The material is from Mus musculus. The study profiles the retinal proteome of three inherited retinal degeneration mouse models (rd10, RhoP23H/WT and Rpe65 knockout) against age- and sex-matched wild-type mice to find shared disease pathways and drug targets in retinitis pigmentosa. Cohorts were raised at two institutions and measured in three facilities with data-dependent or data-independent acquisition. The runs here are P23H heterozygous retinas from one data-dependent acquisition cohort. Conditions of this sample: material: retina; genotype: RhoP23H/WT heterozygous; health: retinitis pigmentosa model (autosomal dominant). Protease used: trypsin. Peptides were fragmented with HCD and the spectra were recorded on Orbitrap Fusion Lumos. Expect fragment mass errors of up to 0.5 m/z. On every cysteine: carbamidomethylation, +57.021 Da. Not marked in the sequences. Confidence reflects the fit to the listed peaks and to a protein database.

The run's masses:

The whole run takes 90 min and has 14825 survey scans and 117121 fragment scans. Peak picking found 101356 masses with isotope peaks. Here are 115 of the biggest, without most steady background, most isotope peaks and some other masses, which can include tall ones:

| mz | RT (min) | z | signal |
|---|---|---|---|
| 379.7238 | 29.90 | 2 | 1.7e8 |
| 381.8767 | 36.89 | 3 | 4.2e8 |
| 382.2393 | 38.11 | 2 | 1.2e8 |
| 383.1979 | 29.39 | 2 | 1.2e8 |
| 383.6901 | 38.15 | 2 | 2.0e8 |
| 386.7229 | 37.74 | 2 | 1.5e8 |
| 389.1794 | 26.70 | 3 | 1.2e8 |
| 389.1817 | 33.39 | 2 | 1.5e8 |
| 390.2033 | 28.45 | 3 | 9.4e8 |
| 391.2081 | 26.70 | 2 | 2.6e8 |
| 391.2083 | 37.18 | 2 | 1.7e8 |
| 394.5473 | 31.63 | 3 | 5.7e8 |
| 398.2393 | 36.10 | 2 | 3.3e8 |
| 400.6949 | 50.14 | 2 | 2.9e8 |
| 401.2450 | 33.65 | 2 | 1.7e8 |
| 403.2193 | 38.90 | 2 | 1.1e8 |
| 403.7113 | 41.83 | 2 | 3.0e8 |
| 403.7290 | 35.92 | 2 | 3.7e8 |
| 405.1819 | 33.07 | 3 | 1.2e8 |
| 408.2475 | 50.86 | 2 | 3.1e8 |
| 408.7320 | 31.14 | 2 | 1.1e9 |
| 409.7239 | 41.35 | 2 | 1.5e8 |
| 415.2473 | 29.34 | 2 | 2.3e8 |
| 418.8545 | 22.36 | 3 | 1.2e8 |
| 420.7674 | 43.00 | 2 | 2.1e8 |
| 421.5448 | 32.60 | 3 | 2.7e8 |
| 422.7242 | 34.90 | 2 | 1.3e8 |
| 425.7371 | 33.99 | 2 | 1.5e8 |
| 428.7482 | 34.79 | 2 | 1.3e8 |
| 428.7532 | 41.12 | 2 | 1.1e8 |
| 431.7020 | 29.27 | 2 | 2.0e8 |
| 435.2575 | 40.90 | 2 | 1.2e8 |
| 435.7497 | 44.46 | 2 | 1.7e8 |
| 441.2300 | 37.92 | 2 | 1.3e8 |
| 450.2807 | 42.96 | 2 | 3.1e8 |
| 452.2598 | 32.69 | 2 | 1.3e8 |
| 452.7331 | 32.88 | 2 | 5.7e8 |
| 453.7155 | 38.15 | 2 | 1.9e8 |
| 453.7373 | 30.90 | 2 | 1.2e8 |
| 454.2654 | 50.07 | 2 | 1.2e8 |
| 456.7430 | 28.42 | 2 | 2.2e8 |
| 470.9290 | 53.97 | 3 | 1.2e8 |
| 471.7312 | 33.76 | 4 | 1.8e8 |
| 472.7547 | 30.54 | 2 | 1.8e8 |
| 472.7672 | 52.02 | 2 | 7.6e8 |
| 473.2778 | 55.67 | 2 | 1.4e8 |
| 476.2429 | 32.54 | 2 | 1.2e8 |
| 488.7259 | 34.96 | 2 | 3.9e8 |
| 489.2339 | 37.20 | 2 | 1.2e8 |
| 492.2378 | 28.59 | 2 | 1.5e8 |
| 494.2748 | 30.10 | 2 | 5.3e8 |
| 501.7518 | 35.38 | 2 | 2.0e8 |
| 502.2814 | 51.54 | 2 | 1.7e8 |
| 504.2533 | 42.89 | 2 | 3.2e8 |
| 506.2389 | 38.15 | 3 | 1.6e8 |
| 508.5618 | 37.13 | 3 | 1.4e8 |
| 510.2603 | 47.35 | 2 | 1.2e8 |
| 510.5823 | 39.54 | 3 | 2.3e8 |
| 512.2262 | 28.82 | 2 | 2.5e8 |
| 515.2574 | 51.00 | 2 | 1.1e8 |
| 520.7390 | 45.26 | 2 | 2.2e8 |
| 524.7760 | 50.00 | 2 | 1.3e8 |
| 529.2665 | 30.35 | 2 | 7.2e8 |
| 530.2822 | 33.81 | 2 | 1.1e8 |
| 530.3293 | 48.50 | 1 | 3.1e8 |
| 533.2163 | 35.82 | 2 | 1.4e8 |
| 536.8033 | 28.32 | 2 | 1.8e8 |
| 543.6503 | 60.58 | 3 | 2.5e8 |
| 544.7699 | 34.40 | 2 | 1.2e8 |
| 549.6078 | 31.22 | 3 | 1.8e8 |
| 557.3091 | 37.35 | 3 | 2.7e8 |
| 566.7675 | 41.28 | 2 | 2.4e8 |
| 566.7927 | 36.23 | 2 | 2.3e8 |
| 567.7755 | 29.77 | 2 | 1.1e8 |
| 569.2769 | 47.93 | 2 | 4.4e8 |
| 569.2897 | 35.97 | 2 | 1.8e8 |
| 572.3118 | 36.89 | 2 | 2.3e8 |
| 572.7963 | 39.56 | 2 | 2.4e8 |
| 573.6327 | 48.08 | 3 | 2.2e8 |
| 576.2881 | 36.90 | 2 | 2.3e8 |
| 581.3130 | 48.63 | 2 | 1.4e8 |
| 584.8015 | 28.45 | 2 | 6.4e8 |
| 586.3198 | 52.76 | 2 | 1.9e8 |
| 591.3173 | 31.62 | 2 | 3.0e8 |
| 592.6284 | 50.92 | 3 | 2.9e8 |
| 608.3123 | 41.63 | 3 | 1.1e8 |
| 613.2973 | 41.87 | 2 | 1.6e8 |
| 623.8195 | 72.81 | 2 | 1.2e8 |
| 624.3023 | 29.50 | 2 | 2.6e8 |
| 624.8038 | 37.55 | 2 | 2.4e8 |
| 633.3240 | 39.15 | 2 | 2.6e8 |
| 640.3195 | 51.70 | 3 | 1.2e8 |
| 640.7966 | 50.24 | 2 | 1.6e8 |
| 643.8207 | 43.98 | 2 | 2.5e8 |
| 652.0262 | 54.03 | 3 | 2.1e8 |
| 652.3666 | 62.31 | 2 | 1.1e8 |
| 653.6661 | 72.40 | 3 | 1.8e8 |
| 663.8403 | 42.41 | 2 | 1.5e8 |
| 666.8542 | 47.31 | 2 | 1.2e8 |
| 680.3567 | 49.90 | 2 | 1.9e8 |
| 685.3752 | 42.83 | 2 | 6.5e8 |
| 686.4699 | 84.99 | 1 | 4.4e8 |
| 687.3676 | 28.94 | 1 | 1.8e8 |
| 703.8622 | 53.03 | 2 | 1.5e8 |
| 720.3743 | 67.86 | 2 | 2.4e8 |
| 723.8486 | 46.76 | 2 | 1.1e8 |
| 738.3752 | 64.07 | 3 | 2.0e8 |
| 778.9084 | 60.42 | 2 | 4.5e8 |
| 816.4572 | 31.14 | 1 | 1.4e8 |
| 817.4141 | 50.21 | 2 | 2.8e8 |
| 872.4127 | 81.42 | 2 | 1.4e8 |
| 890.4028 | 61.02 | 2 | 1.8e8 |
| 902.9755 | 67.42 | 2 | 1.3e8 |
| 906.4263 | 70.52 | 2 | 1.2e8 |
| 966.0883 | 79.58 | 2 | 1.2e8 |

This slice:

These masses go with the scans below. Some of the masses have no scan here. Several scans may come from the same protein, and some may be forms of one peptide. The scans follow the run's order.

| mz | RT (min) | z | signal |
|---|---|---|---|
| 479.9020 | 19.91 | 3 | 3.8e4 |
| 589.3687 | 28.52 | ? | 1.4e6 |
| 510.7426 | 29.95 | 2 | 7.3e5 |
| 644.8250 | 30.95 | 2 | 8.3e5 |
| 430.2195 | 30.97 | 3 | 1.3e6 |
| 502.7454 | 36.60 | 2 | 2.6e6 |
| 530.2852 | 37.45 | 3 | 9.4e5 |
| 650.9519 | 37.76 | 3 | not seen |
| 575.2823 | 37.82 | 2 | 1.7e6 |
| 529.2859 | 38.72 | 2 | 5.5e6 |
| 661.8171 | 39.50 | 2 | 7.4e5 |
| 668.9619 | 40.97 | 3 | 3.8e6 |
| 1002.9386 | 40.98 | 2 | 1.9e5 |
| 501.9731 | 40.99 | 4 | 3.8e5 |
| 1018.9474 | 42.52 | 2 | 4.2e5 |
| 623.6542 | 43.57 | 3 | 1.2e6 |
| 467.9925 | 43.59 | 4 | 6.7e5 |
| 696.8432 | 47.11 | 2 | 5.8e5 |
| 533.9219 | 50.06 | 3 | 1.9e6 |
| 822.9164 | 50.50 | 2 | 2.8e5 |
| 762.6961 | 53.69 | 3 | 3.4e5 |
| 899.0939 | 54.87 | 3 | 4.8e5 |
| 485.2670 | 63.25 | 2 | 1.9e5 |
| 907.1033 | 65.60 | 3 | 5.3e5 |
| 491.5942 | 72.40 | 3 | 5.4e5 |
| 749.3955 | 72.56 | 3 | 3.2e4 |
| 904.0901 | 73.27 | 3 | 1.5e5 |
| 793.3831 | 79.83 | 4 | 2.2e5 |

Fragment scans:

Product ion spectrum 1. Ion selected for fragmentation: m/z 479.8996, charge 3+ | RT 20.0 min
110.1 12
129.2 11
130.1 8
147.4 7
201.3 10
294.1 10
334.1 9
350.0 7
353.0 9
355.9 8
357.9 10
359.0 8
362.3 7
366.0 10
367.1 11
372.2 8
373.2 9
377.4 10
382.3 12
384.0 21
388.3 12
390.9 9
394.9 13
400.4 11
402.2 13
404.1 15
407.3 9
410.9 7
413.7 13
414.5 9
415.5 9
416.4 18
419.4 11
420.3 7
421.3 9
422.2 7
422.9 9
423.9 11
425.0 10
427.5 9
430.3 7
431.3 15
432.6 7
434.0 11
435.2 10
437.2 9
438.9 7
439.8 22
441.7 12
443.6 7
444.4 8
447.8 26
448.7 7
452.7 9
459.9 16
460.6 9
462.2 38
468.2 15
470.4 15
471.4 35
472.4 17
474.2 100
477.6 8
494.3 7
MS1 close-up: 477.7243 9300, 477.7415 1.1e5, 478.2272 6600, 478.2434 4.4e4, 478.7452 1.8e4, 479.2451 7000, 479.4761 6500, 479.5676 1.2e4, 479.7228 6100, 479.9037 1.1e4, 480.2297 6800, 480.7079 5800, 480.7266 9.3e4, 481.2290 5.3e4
Match: unknown

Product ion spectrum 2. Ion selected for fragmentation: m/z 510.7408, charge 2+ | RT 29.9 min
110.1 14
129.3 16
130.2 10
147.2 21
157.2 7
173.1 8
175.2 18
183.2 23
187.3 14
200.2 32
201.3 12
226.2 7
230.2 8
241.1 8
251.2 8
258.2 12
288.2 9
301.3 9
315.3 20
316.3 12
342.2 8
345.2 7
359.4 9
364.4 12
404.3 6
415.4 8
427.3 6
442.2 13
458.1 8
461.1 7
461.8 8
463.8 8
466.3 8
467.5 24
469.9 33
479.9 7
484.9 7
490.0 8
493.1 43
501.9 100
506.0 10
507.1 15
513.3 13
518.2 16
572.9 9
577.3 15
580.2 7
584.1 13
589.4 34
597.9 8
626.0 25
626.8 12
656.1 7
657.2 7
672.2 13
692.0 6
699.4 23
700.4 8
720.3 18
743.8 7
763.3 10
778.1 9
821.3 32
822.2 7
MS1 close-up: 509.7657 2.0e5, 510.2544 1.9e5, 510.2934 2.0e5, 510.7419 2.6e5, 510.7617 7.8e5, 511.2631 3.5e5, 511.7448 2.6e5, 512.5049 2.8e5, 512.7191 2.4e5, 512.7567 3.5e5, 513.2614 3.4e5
Match: QEGEAM[+15.9949]ALR
Confidence: 99%
Source protein: Rootletin (Crocc, Q8CJ40)
Fragment ions: 501.9 precursor-H2O++ | 315.3 b3 | 175.2 y1 | 577.3 y5 | 258.2 b2 | 763.3 y7 | 359.4 y3 | 288.2 y2 | 241.1 b2-NH3 | 342.2 y3-NH3 | 230.2 a2 | 157.2 y1-H2O | 427.3 b4-NH3

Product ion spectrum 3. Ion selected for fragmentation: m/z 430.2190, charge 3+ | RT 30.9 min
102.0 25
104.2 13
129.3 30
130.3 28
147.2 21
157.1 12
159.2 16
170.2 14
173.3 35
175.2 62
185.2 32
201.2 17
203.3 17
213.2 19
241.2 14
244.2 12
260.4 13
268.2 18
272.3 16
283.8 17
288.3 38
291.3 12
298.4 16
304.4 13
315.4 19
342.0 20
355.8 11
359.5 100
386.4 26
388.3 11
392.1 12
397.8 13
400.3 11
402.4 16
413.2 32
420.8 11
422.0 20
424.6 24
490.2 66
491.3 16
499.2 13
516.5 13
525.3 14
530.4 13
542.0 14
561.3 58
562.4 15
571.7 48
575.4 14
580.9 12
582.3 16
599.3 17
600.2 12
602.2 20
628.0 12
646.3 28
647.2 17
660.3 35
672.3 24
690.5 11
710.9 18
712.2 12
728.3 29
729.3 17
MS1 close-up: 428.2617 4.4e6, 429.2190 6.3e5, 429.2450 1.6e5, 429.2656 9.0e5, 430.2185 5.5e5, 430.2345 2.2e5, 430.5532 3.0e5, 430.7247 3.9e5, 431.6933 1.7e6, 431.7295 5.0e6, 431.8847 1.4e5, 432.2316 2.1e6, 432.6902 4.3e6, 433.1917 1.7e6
Relative to scan 2, this peptide measures about 268.17 Da heavier. Shared peaks include scan 2's y1, y2 and y3.
Match: QRQEGEAMALR
Confidence: 99%
Source protein: Rootletin (Crocc, Q8CJ40)
Fragment ions: 359.5 y3 | 490.2 y4 | 175.2 y1 | 561.3 y5 | 288.3 y2 | 413.2 b3 | 728.3 b6 | 268.2 b2-NH3 | 729.3 b6 13C | 599.3 b5 | 491.3 y4 13C | 562.4 y5 13C | 104.2 imm(M) | 157.1 y1-H2O | 580.9 y10++ | 400.3 b7++

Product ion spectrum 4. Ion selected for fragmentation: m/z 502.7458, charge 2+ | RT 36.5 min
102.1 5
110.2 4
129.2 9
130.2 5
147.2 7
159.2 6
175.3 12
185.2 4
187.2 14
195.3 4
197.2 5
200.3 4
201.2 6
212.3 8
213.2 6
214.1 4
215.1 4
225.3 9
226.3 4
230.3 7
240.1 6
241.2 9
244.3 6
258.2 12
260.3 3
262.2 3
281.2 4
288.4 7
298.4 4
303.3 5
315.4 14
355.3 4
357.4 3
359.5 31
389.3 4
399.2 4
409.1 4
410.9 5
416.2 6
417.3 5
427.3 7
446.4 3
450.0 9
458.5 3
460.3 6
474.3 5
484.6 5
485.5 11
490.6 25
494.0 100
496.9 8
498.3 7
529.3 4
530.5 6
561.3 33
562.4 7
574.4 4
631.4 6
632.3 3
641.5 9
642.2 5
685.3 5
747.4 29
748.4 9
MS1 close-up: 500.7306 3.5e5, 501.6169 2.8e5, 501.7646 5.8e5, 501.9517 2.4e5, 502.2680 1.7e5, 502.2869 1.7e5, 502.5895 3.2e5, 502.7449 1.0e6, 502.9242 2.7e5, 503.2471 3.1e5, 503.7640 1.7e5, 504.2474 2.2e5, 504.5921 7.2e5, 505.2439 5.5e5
Compared with scan 2, the neutral mass is about 15.99 Da lighter. Shared peaks include that scan's b2, b3, y1, y2 and y3. Shifted by that mass: scan 2's y5 to 561.3, y7 to 747.4.
Match: QEGEAMALR
Confidence: 99%
Source protein: Rootletin (Crocc, Q8CJ40)
Fragment ions: 494.0 precursor-H2O++ | 561.3 y5 | 359.5 y3 | 747.4 y7 | 490.6 y4 | 315.4 b3 | 175.3 y1 | 258.2 b2 | 241.2 b2-NH3 | 748.4 y7 13C | 562.4 y5 13C | 288.4 y2 | 427.3 b4-NH3 | 230.3 a2 | 498.3 b5-NH3 | 298.4 b3-NH3

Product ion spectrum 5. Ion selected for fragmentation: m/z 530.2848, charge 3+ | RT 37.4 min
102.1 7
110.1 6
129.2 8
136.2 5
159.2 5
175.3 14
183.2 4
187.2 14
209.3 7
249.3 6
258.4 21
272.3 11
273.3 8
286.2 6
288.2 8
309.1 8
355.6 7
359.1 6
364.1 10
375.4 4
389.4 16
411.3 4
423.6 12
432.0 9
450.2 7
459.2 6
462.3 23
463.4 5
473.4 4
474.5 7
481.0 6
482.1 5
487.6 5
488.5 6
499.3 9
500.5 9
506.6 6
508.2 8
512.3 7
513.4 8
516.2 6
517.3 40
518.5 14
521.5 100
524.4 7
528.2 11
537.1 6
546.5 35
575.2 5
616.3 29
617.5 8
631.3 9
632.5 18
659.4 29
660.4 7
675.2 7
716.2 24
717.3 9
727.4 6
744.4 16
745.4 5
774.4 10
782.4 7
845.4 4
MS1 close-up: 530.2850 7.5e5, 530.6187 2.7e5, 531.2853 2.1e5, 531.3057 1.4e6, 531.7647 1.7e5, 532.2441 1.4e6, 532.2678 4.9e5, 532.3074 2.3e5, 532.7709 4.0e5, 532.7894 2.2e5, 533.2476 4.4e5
Match: RQSSSLGEQVQTLR
Confidence: 99%
Source protein: Rootletin (Crocc, Q8CJ40)
Fragment ions: 517.3 y4 | 546.5 b5 | 616.3 y5 | 659.4 b6 | 716.2 b7 | 744.4 y6 | 389.4 y3 | 175.3 y1 | 518.5 y4 13C | 423.6 b8++ | 499.3 y4-H2O | 717.3 b7 13C | 631.3 a6 | 288.2 y2 | 617.5 y5 13C | 660.4 b6 13C | 459.2 b4 | 745.4 y6 13C | 845.4 b8

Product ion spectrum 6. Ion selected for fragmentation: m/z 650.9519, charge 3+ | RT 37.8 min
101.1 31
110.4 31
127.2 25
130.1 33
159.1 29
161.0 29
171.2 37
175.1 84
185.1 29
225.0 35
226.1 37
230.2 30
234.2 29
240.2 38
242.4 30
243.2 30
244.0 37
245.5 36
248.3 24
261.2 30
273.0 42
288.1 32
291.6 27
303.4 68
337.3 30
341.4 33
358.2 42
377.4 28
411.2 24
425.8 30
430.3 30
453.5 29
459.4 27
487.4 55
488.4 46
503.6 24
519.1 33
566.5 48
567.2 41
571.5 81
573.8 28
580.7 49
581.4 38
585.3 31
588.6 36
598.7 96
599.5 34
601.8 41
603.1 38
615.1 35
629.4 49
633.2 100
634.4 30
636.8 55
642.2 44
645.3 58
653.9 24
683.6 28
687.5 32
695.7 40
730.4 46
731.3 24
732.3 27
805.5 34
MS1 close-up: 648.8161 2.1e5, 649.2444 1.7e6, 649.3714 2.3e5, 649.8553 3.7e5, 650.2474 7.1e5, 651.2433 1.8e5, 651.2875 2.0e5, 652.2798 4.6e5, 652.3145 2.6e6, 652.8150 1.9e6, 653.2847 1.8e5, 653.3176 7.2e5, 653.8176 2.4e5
Match: not identified

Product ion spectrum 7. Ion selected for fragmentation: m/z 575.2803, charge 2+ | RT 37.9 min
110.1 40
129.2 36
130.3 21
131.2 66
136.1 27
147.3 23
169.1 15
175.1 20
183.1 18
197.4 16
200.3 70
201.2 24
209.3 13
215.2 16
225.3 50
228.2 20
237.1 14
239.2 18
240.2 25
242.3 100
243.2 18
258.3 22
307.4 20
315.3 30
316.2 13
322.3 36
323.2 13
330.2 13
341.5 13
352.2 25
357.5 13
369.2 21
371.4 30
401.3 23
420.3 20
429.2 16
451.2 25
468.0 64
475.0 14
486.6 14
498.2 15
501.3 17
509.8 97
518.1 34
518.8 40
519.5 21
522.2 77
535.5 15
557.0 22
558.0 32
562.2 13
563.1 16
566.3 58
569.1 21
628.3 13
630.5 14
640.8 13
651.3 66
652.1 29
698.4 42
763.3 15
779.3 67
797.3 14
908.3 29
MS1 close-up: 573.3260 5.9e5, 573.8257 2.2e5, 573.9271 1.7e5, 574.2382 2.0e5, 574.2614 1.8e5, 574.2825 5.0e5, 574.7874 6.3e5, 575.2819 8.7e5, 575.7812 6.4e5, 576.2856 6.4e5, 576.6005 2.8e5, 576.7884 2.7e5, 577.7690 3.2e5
Match: LQEQEAEFR
Confidence: 99%
Source protein: Rootletin (Crocc, Q8CJ40)
Fragment ions: 242.3 b2 | 522.2 y4 | 779.3 y6 | 651.3 y5 | 566.3 precursor-H2O++ | 518.8 y8++ | 322.3 y2 | 371.4 b3 | 908.3 y7 | 652.1 y5 13C | 451.2 y3 | 175.1 y1 | 628.3 b5

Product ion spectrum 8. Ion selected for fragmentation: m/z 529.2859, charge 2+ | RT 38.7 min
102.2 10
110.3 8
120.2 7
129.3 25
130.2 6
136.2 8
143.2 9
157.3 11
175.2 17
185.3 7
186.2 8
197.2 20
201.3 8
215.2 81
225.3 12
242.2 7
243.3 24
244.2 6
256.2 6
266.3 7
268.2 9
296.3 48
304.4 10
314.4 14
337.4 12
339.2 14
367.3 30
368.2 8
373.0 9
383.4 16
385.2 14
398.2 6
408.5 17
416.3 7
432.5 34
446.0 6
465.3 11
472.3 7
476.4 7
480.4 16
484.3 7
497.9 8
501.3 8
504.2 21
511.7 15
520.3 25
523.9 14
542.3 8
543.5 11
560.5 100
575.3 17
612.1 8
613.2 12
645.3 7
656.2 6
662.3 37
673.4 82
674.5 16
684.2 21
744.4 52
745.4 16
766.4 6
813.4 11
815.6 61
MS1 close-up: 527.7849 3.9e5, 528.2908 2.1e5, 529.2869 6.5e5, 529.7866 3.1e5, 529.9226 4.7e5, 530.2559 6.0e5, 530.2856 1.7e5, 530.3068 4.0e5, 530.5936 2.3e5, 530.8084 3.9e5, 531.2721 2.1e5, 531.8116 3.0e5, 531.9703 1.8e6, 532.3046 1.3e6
Match: EIAALQQER
Confidence: 99%
Source protein: Rootletin (Crocc, Q8CJ40)
Fragment ions: 560.5 y4 | 673.4 y5 | 215.2 a2 | 815.6 y7 | 744.4 y6 | 296.3 b3-H2O | 432.5 y3 | 367.3 b4-H2O | 520.3 precursor-H2O++ | 243.3 b2 | 408.5 y7++ | 175.2 y1 | 674.5 y5 13C | 480.4 b5-H2O | 745.4 y6 13C | 385.2 b4 | 314.4 b3 | 337.4 y5++ | 225.3 b2-H2O | 157.3 y1-H2O | 304.4 y2 | 102.2 a1 | 373.0 y6++ | 368.2 b4-H2O 13C

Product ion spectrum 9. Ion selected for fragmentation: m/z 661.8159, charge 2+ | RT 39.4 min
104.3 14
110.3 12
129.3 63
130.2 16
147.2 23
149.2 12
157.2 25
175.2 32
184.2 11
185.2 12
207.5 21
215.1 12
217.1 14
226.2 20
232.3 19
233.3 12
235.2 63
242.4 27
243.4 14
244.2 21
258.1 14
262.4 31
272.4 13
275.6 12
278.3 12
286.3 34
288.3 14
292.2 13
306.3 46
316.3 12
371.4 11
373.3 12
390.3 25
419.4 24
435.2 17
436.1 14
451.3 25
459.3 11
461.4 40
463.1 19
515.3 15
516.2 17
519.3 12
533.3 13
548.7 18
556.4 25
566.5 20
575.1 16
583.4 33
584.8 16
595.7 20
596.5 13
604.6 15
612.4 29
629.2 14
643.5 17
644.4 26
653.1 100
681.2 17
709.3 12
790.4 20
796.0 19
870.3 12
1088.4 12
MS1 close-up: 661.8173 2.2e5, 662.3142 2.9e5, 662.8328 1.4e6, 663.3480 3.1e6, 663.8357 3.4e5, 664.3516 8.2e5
Match: M[+15.9949]SALNESLAQDK
Confidence: 99%
Source protein: Rootletin (Crocc, Q8CJ40)
Fragment ions: 653.1 precursor-H2O++ | 235.2 b2 | 129.3 y1-H2O | 306.3 b3 | 461.4 y4 | 262.4 y2 | 644.4 b6-H2O | 556.4 y5-H2O | 390.3 y3 | 419.4 b4 | 147.2 y1 | 244.2 y2-H2O | 790.4 y7 | 515.3 b5-H2O | 217.1 b2-H2O | 288.3 b3-H2O | 533.3 b5 | 278.3 a3 | 373.3 y3-NH3

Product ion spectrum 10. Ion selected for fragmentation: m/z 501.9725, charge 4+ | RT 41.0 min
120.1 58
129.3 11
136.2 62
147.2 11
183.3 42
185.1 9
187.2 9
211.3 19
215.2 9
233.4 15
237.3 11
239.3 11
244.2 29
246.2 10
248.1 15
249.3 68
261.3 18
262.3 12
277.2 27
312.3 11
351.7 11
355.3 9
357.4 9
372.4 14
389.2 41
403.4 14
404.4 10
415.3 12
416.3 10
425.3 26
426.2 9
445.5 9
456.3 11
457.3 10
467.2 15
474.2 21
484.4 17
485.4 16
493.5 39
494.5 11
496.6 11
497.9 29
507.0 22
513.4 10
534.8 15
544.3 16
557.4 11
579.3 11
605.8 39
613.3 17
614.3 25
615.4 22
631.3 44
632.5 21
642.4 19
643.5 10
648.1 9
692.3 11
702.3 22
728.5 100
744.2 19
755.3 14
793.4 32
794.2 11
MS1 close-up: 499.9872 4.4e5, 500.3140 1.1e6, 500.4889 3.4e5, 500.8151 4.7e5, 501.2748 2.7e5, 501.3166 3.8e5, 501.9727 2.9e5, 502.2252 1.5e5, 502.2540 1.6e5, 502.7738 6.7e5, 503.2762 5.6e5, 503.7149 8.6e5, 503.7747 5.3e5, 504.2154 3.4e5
Match: REEESFNTYFSSEHSR
Confidence: 99%
Source protein: Rootletin (Crocc, Q8CJ40)
Fragment ions: 136.2 imm(Y) | 120.1 imm(F) | 631.3 b5 | 244.2 y2-H2O | 614.3 y10++ or b5-NH3 | 702.3 y6 | 507.0 y8++ | 632.5 b5 13C | 613.3 b5-H2O | 544.3 b4 | 415.3 b3 | 557.4 y9++ | 129.3 a1

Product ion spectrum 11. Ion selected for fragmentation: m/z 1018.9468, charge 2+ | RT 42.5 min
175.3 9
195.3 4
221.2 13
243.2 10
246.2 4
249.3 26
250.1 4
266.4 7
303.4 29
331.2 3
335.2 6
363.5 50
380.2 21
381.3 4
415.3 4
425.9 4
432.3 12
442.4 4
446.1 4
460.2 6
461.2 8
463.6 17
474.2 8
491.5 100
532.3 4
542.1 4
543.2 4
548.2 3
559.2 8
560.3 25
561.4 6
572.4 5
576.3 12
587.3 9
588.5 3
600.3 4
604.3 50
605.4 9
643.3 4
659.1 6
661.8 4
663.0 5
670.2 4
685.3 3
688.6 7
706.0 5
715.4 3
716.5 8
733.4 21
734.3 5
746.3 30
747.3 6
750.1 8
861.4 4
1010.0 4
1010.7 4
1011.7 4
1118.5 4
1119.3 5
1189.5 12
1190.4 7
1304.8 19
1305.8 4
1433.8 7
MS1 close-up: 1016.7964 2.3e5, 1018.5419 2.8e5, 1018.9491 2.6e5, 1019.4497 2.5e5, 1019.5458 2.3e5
Match: [-17.0265]-QHNQLEDAQEDSVQEGAR
Confidence: 99%
Source protein: Rootletin (Crocc, Q8CJ40)
Fragment ions: 491.5 b4 | 604.3 b5 | 363.5 b3 | 746.3 y7 | 303.4 y3 | 249.3 b2 | 560.3 y5 | 733.4 b6 | 1304.8 y12 | 221.2 a2 | 576.3 a5 | 432.3 y4 | 1189.5 y11 | 605.4 b5 13C | 175.3 y1 | 587.3 b5-NH3 | 474.2 b4-NH3 | 716.5 b6-NH3 | 1190.4 y11 13C | 1433.8 y13 | 335.2 a3 | 747.3 y7 13C | 561.4 y5 13C | 734.3 b6 13C | 1118.5 y10 | 1305.8 y12 13C | 861.4 y8 | 246.2 y2 | 415.3 y4-NH3 | 715.4 b6-H2O

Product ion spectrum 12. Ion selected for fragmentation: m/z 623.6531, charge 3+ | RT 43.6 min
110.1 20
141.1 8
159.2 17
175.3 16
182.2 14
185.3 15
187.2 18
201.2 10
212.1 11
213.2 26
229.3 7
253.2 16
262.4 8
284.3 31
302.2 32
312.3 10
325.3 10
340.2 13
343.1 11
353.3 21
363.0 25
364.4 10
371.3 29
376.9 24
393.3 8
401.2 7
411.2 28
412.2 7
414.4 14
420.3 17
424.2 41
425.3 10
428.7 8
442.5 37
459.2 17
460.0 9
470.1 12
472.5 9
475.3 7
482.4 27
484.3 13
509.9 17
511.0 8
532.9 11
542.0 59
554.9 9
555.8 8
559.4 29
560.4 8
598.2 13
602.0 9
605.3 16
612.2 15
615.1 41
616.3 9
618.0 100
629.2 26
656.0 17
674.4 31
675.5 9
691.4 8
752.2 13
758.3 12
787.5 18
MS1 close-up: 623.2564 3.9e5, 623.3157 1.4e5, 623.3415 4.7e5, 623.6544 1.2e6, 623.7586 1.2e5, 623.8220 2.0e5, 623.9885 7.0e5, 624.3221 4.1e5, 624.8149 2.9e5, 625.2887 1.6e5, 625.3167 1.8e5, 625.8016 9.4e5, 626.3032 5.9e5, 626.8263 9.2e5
Match: LRDTEHSQDLDSALLR
Confidence: 99%
Source protein: Rootletin (Crocc, Q8CJ40)
Fragment ions: 618.0 precursor-H2O+++ | 542.0 b9++ | 615.1 b5 | 674.4 y6 | 559.4 y5 or y10++ | 376.9 b6++ | 110.1 imm(H) | 787.5 y7 | 656.0 b11++ | 420.3 b7++ | 253.2 b2-NH3 | 175.3 y1 | 484.3 b8++ | 752.2 b6 | 598.2 b10++ or b5-NH3 | 675.5 y6 13C | 472.5 y4 | 475.3 b8-H2O++ | 401.2 y3

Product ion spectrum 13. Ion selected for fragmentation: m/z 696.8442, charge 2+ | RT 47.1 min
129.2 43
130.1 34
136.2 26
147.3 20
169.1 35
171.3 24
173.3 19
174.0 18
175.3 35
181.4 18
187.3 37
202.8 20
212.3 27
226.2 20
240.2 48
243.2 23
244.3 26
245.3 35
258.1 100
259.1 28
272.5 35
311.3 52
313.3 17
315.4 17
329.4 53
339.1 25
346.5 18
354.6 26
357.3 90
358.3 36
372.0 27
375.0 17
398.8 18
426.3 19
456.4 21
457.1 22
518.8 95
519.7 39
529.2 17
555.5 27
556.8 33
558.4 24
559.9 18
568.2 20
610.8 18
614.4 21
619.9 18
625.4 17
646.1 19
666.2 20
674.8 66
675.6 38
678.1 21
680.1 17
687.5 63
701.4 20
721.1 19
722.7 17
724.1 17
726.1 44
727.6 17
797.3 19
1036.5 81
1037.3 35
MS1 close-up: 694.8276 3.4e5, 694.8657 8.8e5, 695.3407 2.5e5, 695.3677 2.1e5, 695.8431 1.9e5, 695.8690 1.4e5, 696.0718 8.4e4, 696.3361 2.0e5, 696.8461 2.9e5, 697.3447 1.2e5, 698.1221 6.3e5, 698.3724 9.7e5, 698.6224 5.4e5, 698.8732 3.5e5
Match: EGAVPAAATSFSER
Confidence: 99%
Source protein: Sterile alpha motif domain-containing protein 11 (Samd11, Q1RNF8)
Fragment ions: 258.1 b3 | 518.8 y10++ | 357.3 b4 | 1036.5 y10 | 687.5 precursor-H2O++ | 240.2 b3-H2O | 726.1 y6 | 187.3 b2 | 169.1 b2-H2O | 1037.3 y10 13C | 175.3 y1 | 339.1 b4-H2O | 426.3 a5 | 797.3 y7 | 625.4 y5

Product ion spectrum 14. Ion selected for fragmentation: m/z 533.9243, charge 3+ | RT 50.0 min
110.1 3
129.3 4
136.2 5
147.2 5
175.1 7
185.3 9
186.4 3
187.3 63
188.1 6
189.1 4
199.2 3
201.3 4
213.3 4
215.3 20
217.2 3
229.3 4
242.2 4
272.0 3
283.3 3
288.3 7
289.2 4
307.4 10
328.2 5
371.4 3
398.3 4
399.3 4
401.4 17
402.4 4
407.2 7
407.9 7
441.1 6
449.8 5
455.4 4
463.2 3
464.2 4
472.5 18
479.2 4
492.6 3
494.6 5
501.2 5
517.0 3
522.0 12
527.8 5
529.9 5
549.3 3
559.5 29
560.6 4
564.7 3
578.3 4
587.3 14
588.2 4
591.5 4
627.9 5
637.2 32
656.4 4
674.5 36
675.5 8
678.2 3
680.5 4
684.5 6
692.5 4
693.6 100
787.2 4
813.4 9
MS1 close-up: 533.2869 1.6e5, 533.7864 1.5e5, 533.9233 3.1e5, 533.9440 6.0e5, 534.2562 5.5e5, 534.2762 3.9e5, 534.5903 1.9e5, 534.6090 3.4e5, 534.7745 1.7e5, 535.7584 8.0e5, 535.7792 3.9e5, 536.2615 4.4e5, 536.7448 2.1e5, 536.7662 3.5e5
Compared with scan 12, the neutral mass is about 269.19 Da lighter. Recurring here: that scan's y1, y3, y4 and y6. Moved by the same mass, divided by the ion's charge: scan 12's b9++ to 407.2 (b7++ here).
Match: DTEHSQDLDSALLR
Confidence: 99%
Source protein: Rootletin (Crocc, Q8CJ40)
Fragment ions: 674.5 y6 | 559.5 y5 | 472.5 y4 | 401.4 y3 | 813.4 b7 | 675.5 y6 13C | 288.3 y2 | 175.1 y1 | 407.2 b7++ | 328.2 b3-H2O | 627.9 y11++ | 402.4 y3 13C | 560.6 y5 13C | 692.5 y12++ | 110.1 imm(H) | 217.2 b2

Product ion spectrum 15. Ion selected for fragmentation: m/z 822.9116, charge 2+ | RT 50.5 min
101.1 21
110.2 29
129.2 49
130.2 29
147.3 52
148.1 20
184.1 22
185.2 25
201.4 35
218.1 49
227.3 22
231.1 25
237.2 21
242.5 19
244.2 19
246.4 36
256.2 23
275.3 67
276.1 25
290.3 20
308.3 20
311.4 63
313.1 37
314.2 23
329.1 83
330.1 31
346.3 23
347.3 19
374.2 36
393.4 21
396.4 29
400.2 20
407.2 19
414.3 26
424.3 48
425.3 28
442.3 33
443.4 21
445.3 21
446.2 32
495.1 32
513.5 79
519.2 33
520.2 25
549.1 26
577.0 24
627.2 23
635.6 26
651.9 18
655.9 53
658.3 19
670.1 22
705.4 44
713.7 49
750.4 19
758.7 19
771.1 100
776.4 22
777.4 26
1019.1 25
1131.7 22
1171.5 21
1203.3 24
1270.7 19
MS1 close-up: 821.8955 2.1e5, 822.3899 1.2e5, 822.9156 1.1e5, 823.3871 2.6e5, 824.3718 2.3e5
Match: EAQLALGNAAADATEAK picked at isotope +1
Confidence: 50%
Other contenders: EAQLALGN[+0.9840]AAADATEAK (35%); something else (15%)
Source protein: Laminin subunit gamma-1 (Lamc1, P02468)
Fragment ions for the first candidate: 329.1 b3 | 513.5 b5 | 147.3 y1 | 218.1 y2 | 129.2 y1-H2O | 424.3 y9++ or b4-H2O | 705.4 y7 | 442.3 b4 | 519.2 y5 | 414.3 a4 | 776.4 y8 | 1131.7 y12 | 658.3 y14++

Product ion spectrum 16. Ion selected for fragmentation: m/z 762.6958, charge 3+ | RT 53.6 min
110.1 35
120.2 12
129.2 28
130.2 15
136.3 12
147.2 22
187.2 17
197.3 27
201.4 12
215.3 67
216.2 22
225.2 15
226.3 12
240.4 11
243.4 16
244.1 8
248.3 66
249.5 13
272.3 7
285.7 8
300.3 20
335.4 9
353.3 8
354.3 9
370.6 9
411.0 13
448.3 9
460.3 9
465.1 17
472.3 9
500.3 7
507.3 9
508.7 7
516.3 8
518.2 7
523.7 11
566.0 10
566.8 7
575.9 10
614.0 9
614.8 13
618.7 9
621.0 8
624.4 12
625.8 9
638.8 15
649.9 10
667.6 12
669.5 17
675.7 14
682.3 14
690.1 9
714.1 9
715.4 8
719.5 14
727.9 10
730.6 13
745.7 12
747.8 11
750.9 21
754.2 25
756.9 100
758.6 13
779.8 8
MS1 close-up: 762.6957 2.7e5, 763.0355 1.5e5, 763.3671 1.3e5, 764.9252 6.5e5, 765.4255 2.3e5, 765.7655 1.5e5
Match: ELEGLFHTIDSDNTNHVDTK picked at isotope +1
Confidence: 35%
Other contenders: something else (65%)
Source protein: N-terminal EF-hand calcium-binding protein 2 (Necab2, Q91ZP9), if the peptide is right
Fragment ions: 215.3 a2 | 248.3 y2 | 110.1 imm(H) | 129.2 y1-H2O | 147.2 y1 | 243.4 b2 | 730.6 y13++ | 120.2 imm(F) | 566.0 y10++

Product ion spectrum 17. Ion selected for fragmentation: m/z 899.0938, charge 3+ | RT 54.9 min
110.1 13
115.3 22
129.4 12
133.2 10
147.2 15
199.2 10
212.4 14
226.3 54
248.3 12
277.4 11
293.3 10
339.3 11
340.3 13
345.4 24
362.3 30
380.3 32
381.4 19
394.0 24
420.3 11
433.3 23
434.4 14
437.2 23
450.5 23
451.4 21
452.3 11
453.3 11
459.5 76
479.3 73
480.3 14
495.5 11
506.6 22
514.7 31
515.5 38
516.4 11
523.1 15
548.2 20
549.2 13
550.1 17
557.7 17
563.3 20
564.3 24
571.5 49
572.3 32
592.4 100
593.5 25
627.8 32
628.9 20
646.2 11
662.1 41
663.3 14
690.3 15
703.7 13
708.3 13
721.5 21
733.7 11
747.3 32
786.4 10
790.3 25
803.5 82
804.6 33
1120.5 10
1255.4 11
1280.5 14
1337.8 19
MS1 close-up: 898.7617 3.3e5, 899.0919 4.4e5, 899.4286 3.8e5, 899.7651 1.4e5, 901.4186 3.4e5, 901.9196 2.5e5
Match: LEHVLPNPQLLCCDNTQNDANTK picked at isotope +1
Confidence: 90%
Source protein: SH3-containing GRB2-like protein 3-interacting protein 1 (Sgip1, Q8VD37)
Fragment ions: 592.4 b5 | 803.5 b7 | 479.3 b4 | 571.5 b10++ | 804.6 b7 13C | 380.3 b3 | 627.8 b11++ | 514.7 b9++ | 362.3 y3 | 790.3 y7 | 593.5 b5 13C | 345.4 b6++ | 433.3 y4 | 548.2 y5 | 147.2 y1 | 1280.5 y11 | 480.3 b4 13C | 708.3 b12++ | 110.1 imm(H) | 248.3 y2 | 1120.5 y10 | 786.4 b7-NH3

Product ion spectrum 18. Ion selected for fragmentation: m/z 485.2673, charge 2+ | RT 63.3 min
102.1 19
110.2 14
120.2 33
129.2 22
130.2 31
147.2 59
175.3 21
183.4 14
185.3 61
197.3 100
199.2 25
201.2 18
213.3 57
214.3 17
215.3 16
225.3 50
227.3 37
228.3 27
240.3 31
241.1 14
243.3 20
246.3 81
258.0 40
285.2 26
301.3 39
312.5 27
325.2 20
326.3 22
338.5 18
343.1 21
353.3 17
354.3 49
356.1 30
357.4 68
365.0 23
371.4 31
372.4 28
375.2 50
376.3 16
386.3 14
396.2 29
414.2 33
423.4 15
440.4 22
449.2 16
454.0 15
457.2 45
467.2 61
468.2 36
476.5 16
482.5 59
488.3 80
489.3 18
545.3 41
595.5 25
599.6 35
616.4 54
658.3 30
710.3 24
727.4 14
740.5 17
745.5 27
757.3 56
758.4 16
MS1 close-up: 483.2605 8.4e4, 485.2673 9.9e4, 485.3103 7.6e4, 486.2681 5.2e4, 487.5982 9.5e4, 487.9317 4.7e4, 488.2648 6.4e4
Match: [-17.0265]-QLEQLEVK
Confidence: 99%
Source protein: Rootletin (Crocc, Q8CJ40)
Fragment ions: 197.3 a2 | 246.3 y2 | 488.3 y4 | 147.2 y1 | 482.5 b4 | 616.4 y5 | 225.3 b2 | 375.2 y3 | 354.3 b3 | 745.5 y6 | 595.5 b5 | 129.2 y1-H2O | 326.3 a3 | 489.3 y4 13C | 476.5 precursor-H2O++ | 376.3 y3 13C | 727.4 y6-H2O

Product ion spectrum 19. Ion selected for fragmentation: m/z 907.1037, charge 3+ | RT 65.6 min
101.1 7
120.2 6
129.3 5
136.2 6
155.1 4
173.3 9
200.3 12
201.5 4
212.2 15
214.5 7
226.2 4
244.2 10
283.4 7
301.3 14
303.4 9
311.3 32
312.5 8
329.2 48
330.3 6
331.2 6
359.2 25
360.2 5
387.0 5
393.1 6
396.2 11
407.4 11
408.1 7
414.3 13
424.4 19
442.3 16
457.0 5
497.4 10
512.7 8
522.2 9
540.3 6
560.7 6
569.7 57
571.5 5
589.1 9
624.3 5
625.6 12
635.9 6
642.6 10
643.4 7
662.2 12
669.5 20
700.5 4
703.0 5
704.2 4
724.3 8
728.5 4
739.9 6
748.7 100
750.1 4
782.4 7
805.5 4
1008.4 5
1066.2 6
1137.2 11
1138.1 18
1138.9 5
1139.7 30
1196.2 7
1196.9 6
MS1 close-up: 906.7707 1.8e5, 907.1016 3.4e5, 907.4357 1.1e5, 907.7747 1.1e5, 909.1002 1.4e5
Match: EAQIFDYNEIPNFPQ[+0.9840]STVQGHAGR
Confidence: 50%
Other contenders: EAQIFDYNEIPN[+0.9840]FPQSTVQGHAGR (30%); something else (20%)
Localization is not certain.
Source protein: Purine nucleoside phosphorylase (Pnp, P23492), if the peptide is right
Fragment ions for the first candidate: 748.7 y14++ | 569.7 y11++ | 329.2 b3 | 311.3 b3-H2O | 1139.7 y20++ | 424.4 b4-H2O | 442.3 b4 | 301.3 a3 | 414.3 a4 | 625.6 y6 | 497.4 y5 | 173.3 a2 | 303.4 y3 | 724.3 y7 | 1196.2 y21++ | 120.2 imm(F) | 1066.2 y19++ | 136.2 imm(Y) | 457.0 y9++ | 571.5 b5-H2O | 700.5 y13++ | 805.5 y15++

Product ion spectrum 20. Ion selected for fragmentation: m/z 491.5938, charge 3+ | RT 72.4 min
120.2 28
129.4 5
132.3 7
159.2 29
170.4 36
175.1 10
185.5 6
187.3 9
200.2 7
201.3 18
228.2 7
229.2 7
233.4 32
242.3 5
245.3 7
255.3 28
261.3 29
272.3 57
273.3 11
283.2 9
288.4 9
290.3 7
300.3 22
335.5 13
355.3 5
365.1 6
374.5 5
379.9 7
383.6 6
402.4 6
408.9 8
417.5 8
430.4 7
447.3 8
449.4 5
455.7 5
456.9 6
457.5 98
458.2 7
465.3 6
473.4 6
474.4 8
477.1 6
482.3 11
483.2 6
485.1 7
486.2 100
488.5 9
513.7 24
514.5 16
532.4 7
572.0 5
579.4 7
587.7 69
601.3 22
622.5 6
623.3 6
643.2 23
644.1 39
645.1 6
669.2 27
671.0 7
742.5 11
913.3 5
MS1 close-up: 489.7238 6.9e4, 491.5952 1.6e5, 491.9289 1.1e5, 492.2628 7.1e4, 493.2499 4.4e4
Match: WLFLPFHDELR
Confidence: 99%
Source protein: Nucleoredoxin-like protein 1 (Nxnl1, Q8VC33)
Fragment ions: 457.5 y7++ | 587.7 y9++ | 272.3 a2 | 644.1 y10++ | 159.2 imm(W) | 120.2 imm(F) | 669.2 y5 | 513.7 y8++ | 300.3 b2 | 335.5 y5++ | 175.1 y1 | 288.4 y2 | 408.9 y6++ | 447.3 b3

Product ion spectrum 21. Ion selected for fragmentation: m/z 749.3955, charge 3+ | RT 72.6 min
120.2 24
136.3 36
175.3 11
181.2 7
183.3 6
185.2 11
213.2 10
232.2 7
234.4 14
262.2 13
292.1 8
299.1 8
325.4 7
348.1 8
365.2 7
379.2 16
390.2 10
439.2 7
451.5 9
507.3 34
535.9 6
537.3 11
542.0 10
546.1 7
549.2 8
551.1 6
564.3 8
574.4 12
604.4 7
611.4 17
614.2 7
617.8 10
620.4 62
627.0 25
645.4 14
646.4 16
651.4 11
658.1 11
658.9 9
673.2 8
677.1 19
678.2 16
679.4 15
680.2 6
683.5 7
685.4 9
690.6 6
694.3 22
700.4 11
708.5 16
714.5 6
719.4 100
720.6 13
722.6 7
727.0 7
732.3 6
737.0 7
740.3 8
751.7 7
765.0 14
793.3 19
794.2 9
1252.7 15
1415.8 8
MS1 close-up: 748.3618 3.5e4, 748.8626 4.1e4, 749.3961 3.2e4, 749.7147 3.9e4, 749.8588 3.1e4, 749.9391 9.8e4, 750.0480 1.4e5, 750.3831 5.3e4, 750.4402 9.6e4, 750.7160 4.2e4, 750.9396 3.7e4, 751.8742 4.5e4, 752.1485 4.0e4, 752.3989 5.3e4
Match: YQVSAQGIQSTPLNLAVNWR picked at isotope +1
Confidence: 65%
Other contenders: YQVSAQGIQ[+0.9840]STPLNLAVNWR (10%); YQVSAQGIQSTPLN[+0.9840]LAVNWR (10%); something else (15%)
Source protein: SH3-containing GRB2-like protein 3-interacting protein 1 (Sgip1, Q8VD37)
Fragment ions for the first candidate: 136.3 imm(Y) | 627.0 y11-H2O++ | 1252.7 y11-H2O | 645.4 y5 | 574.4 y4 | 175.3 y1 | 542.0 y9++ | 292.1 b2 | 549.2 b5 | 181.2 y2++

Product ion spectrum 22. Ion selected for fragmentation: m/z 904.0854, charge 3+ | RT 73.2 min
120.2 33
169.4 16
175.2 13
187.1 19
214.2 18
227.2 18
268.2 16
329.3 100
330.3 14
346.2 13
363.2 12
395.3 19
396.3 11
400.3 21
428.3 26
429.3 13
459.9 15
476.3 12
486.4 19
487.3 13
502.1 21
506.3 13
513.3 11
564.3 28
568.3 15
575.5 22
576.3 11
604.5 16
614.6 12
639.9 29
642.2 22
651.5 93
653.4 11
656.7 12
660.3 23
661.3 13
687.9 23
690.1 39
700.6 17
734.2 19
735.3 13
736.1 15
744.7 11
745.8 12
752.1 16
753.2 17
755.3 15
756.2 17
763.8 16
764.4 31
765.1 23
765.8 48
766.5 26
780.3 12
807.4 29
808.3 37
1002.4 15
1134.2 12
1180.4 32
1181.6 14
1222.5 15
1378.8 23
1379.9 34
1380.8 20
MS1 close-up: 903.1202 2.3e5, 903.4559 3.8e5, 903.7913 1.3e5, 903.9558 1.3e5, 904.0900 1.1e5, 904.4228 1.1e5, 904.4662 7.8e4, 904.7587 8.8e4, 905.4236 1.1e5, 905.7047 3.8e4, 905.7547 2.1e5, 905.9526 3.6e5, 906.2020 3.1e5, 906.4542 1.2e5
Match: N[+0.9840]TCEHIYDFPPLSEELISEM[+15.9949]IR
Confidence: 20%
Other contenders: NTCEHIYDFPPLSEELISEM[+15.9949]IR picked at isotope +1 (15%); something else (65%)
Either deamidation, or the instrument picked a heavier isotope.
Source protein: Protein unc-119 homolog A (Unc119, Q9Z2R6), if the peptide is right
Fragment ions for the first candidate: 651.5 y5 | 765.8 y13++ | 120.2 imm(F) | 764.4 y6 | 639.9 b10++ | 564.3 y4 | 568.3 y9++ | 736.1 b12-H2O++ or y18+++ | 1222.5 y10 | 175.2 y1 | 506.3 b4

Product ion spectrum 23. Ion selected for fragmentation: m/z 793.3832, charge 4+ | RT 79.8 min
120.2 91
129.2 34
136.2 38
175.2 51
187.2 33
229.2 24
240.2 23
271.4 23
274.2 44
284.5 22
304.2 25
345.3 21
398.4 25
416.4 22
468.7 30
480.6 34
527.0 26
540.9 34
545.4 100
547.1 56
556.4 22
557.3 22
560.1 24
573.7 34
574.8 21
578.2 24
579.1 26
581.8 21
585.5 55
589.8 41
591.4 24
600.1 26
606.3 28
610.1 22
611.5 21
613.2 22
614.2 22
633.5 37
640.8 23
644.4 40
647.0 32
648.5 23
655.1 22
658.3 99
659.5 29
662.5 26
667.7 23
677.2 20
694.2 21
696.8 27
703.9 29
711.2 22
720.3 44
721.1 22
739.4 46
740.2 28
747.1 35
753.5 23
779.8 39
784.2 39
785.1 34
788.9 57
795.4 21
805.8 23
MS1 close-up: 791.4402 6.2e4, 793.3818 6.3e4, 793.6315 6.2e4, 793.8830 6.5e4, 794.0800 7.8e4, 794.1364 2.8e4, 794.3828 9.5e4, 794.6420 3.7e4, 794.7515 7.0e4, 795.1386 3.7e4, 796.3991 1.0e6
Match: GNKPDFHLAMPTEQAESFYNSFLEQLR picked at isotope +1
Confidence: 80%
Other contenders: something else (20%)
Source protein: D-aminoacyl-tRNA deacylase 1 (Dtd1, Q9DD18), if the peptide is right
Fragment ions: 545.4 y4 | 658.3 y5 | 120.2 imm(F) | 788.9 precursor-H2O++++ | 175.2 y1 | 720.3 b13++ | 589.8 b16+++ | 784.2 b14++ | 136.2 imm(Y) | 480.6 b13+++ | 556.4 b10++ | 416.4 y3

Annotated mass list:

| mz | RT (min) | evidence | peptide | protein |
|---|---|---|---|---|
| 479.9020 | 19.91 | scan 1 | unknown | - |
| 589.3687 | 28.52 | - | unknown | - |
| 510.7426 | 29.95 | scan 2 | QEGEAM[+15.9949]ALR | Crocc |
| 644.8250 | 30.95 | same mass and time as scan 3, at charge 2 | QRQEGEAMALR | Crocc |
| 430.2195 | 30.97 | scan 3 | QRQEGEAMALR | Crocc |
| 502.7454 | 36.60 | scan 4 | QEGEAMALR | Crocc |
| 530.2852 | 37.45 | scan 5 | RQSSSLGEQVQTLR | Crocc |
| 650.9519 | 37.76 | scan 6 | unknown | - |
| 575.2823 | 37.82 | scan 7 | LQEQEAEFR | Crocc |
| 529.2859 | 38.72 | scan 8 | EIAALQQER | Crocc |
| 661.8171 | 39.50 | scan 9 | M[+15.9949]SALNESLAQDK | Crocc |
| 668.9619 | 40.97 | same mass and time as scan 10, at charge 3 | REEESFNTYFSSEHSR | Crocc |
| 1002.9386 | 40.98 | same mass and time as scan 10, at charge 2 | REEESFNTYFSSEHSR | Crocc |
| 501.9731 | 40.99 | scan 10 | REEESFNTYFSSEHSR | Crocc |
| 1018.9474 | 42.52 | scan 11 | [-17.0265]-QHNQLEDAQEDSVQEGAR | Crocc |
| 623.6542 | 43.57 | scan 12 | LRDTEHSQDLDSALLR | Crocc |
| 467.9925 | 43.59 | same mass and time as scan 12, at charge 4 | LRDTEHSQDLDSALLR | Crocc |
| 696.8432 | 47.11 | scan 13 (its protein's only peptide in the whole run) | EGAVPAAATSFSER | Samd11 (rests on one peptide) |
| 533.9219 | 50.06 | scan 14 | DTEHSQDLDSALLR | Crocc |
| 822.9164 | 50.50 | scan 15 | EAQLALGNAAADATEAK picked at isotope +1 (modification uncertain) | Lamc1 |
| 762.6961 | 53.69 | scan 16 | ELEGLFHTIDSDNTNHVDTK picked at isotope +1 (only a guess) | Necab2, if the peptide is right |
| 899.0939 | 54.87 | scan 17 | LEHVLPNPQLLCCDNTQNDANTK picked at isotope +1 | Sgip1 |
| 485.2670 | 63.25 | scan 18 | [-17.0265]-QLEQLEVK | Crocc |
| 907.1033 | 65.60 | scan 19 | EAQIFDYNEIPNFPQ[+0.9840]STVQGHAGR (only a guess) | Pnp, if the peptide is right |
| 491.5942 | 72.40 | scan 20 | WLFLPFHDELR | Nxnl1 |
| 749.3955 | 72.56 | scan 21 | YQVSAQGIQSTPLNLAVNWR picked at isotope +1 (modification uncertain) | Sgip1 |
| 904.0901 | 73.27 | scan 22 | N[+0.9840]TCEHIYDFPPLSEELISEM[+15.9949]IR (only a guess) | Unc119, if the peptide is right |
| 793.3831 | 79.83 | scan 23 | GNKPDFHLAMPTEQAESFYNSFLEQLR picked at isotope +1 (uncertain) | Dtd1, if the peptide is right |

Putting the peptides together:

- Scans 2, 3, 4, 5, 7, 8, 9, 10, 11, 12, 14 and 18: 11 peptides of Rootletin (Crocc, Q8CJ40). These scans cover residues 208-223, 282-297, 640-657, 668-675, 742-753, 1042-1050, 1353-1361, 1775-1788 and 1814-1824 of its 2009 residues.
- Scans 17 and 21: 2 peptides of SH3-containing GRB2-like protein 3-interacting protein 1 (Sgip1, Q8VD37). These scans cover residues 599-621 and 654-673 of its 806 residues.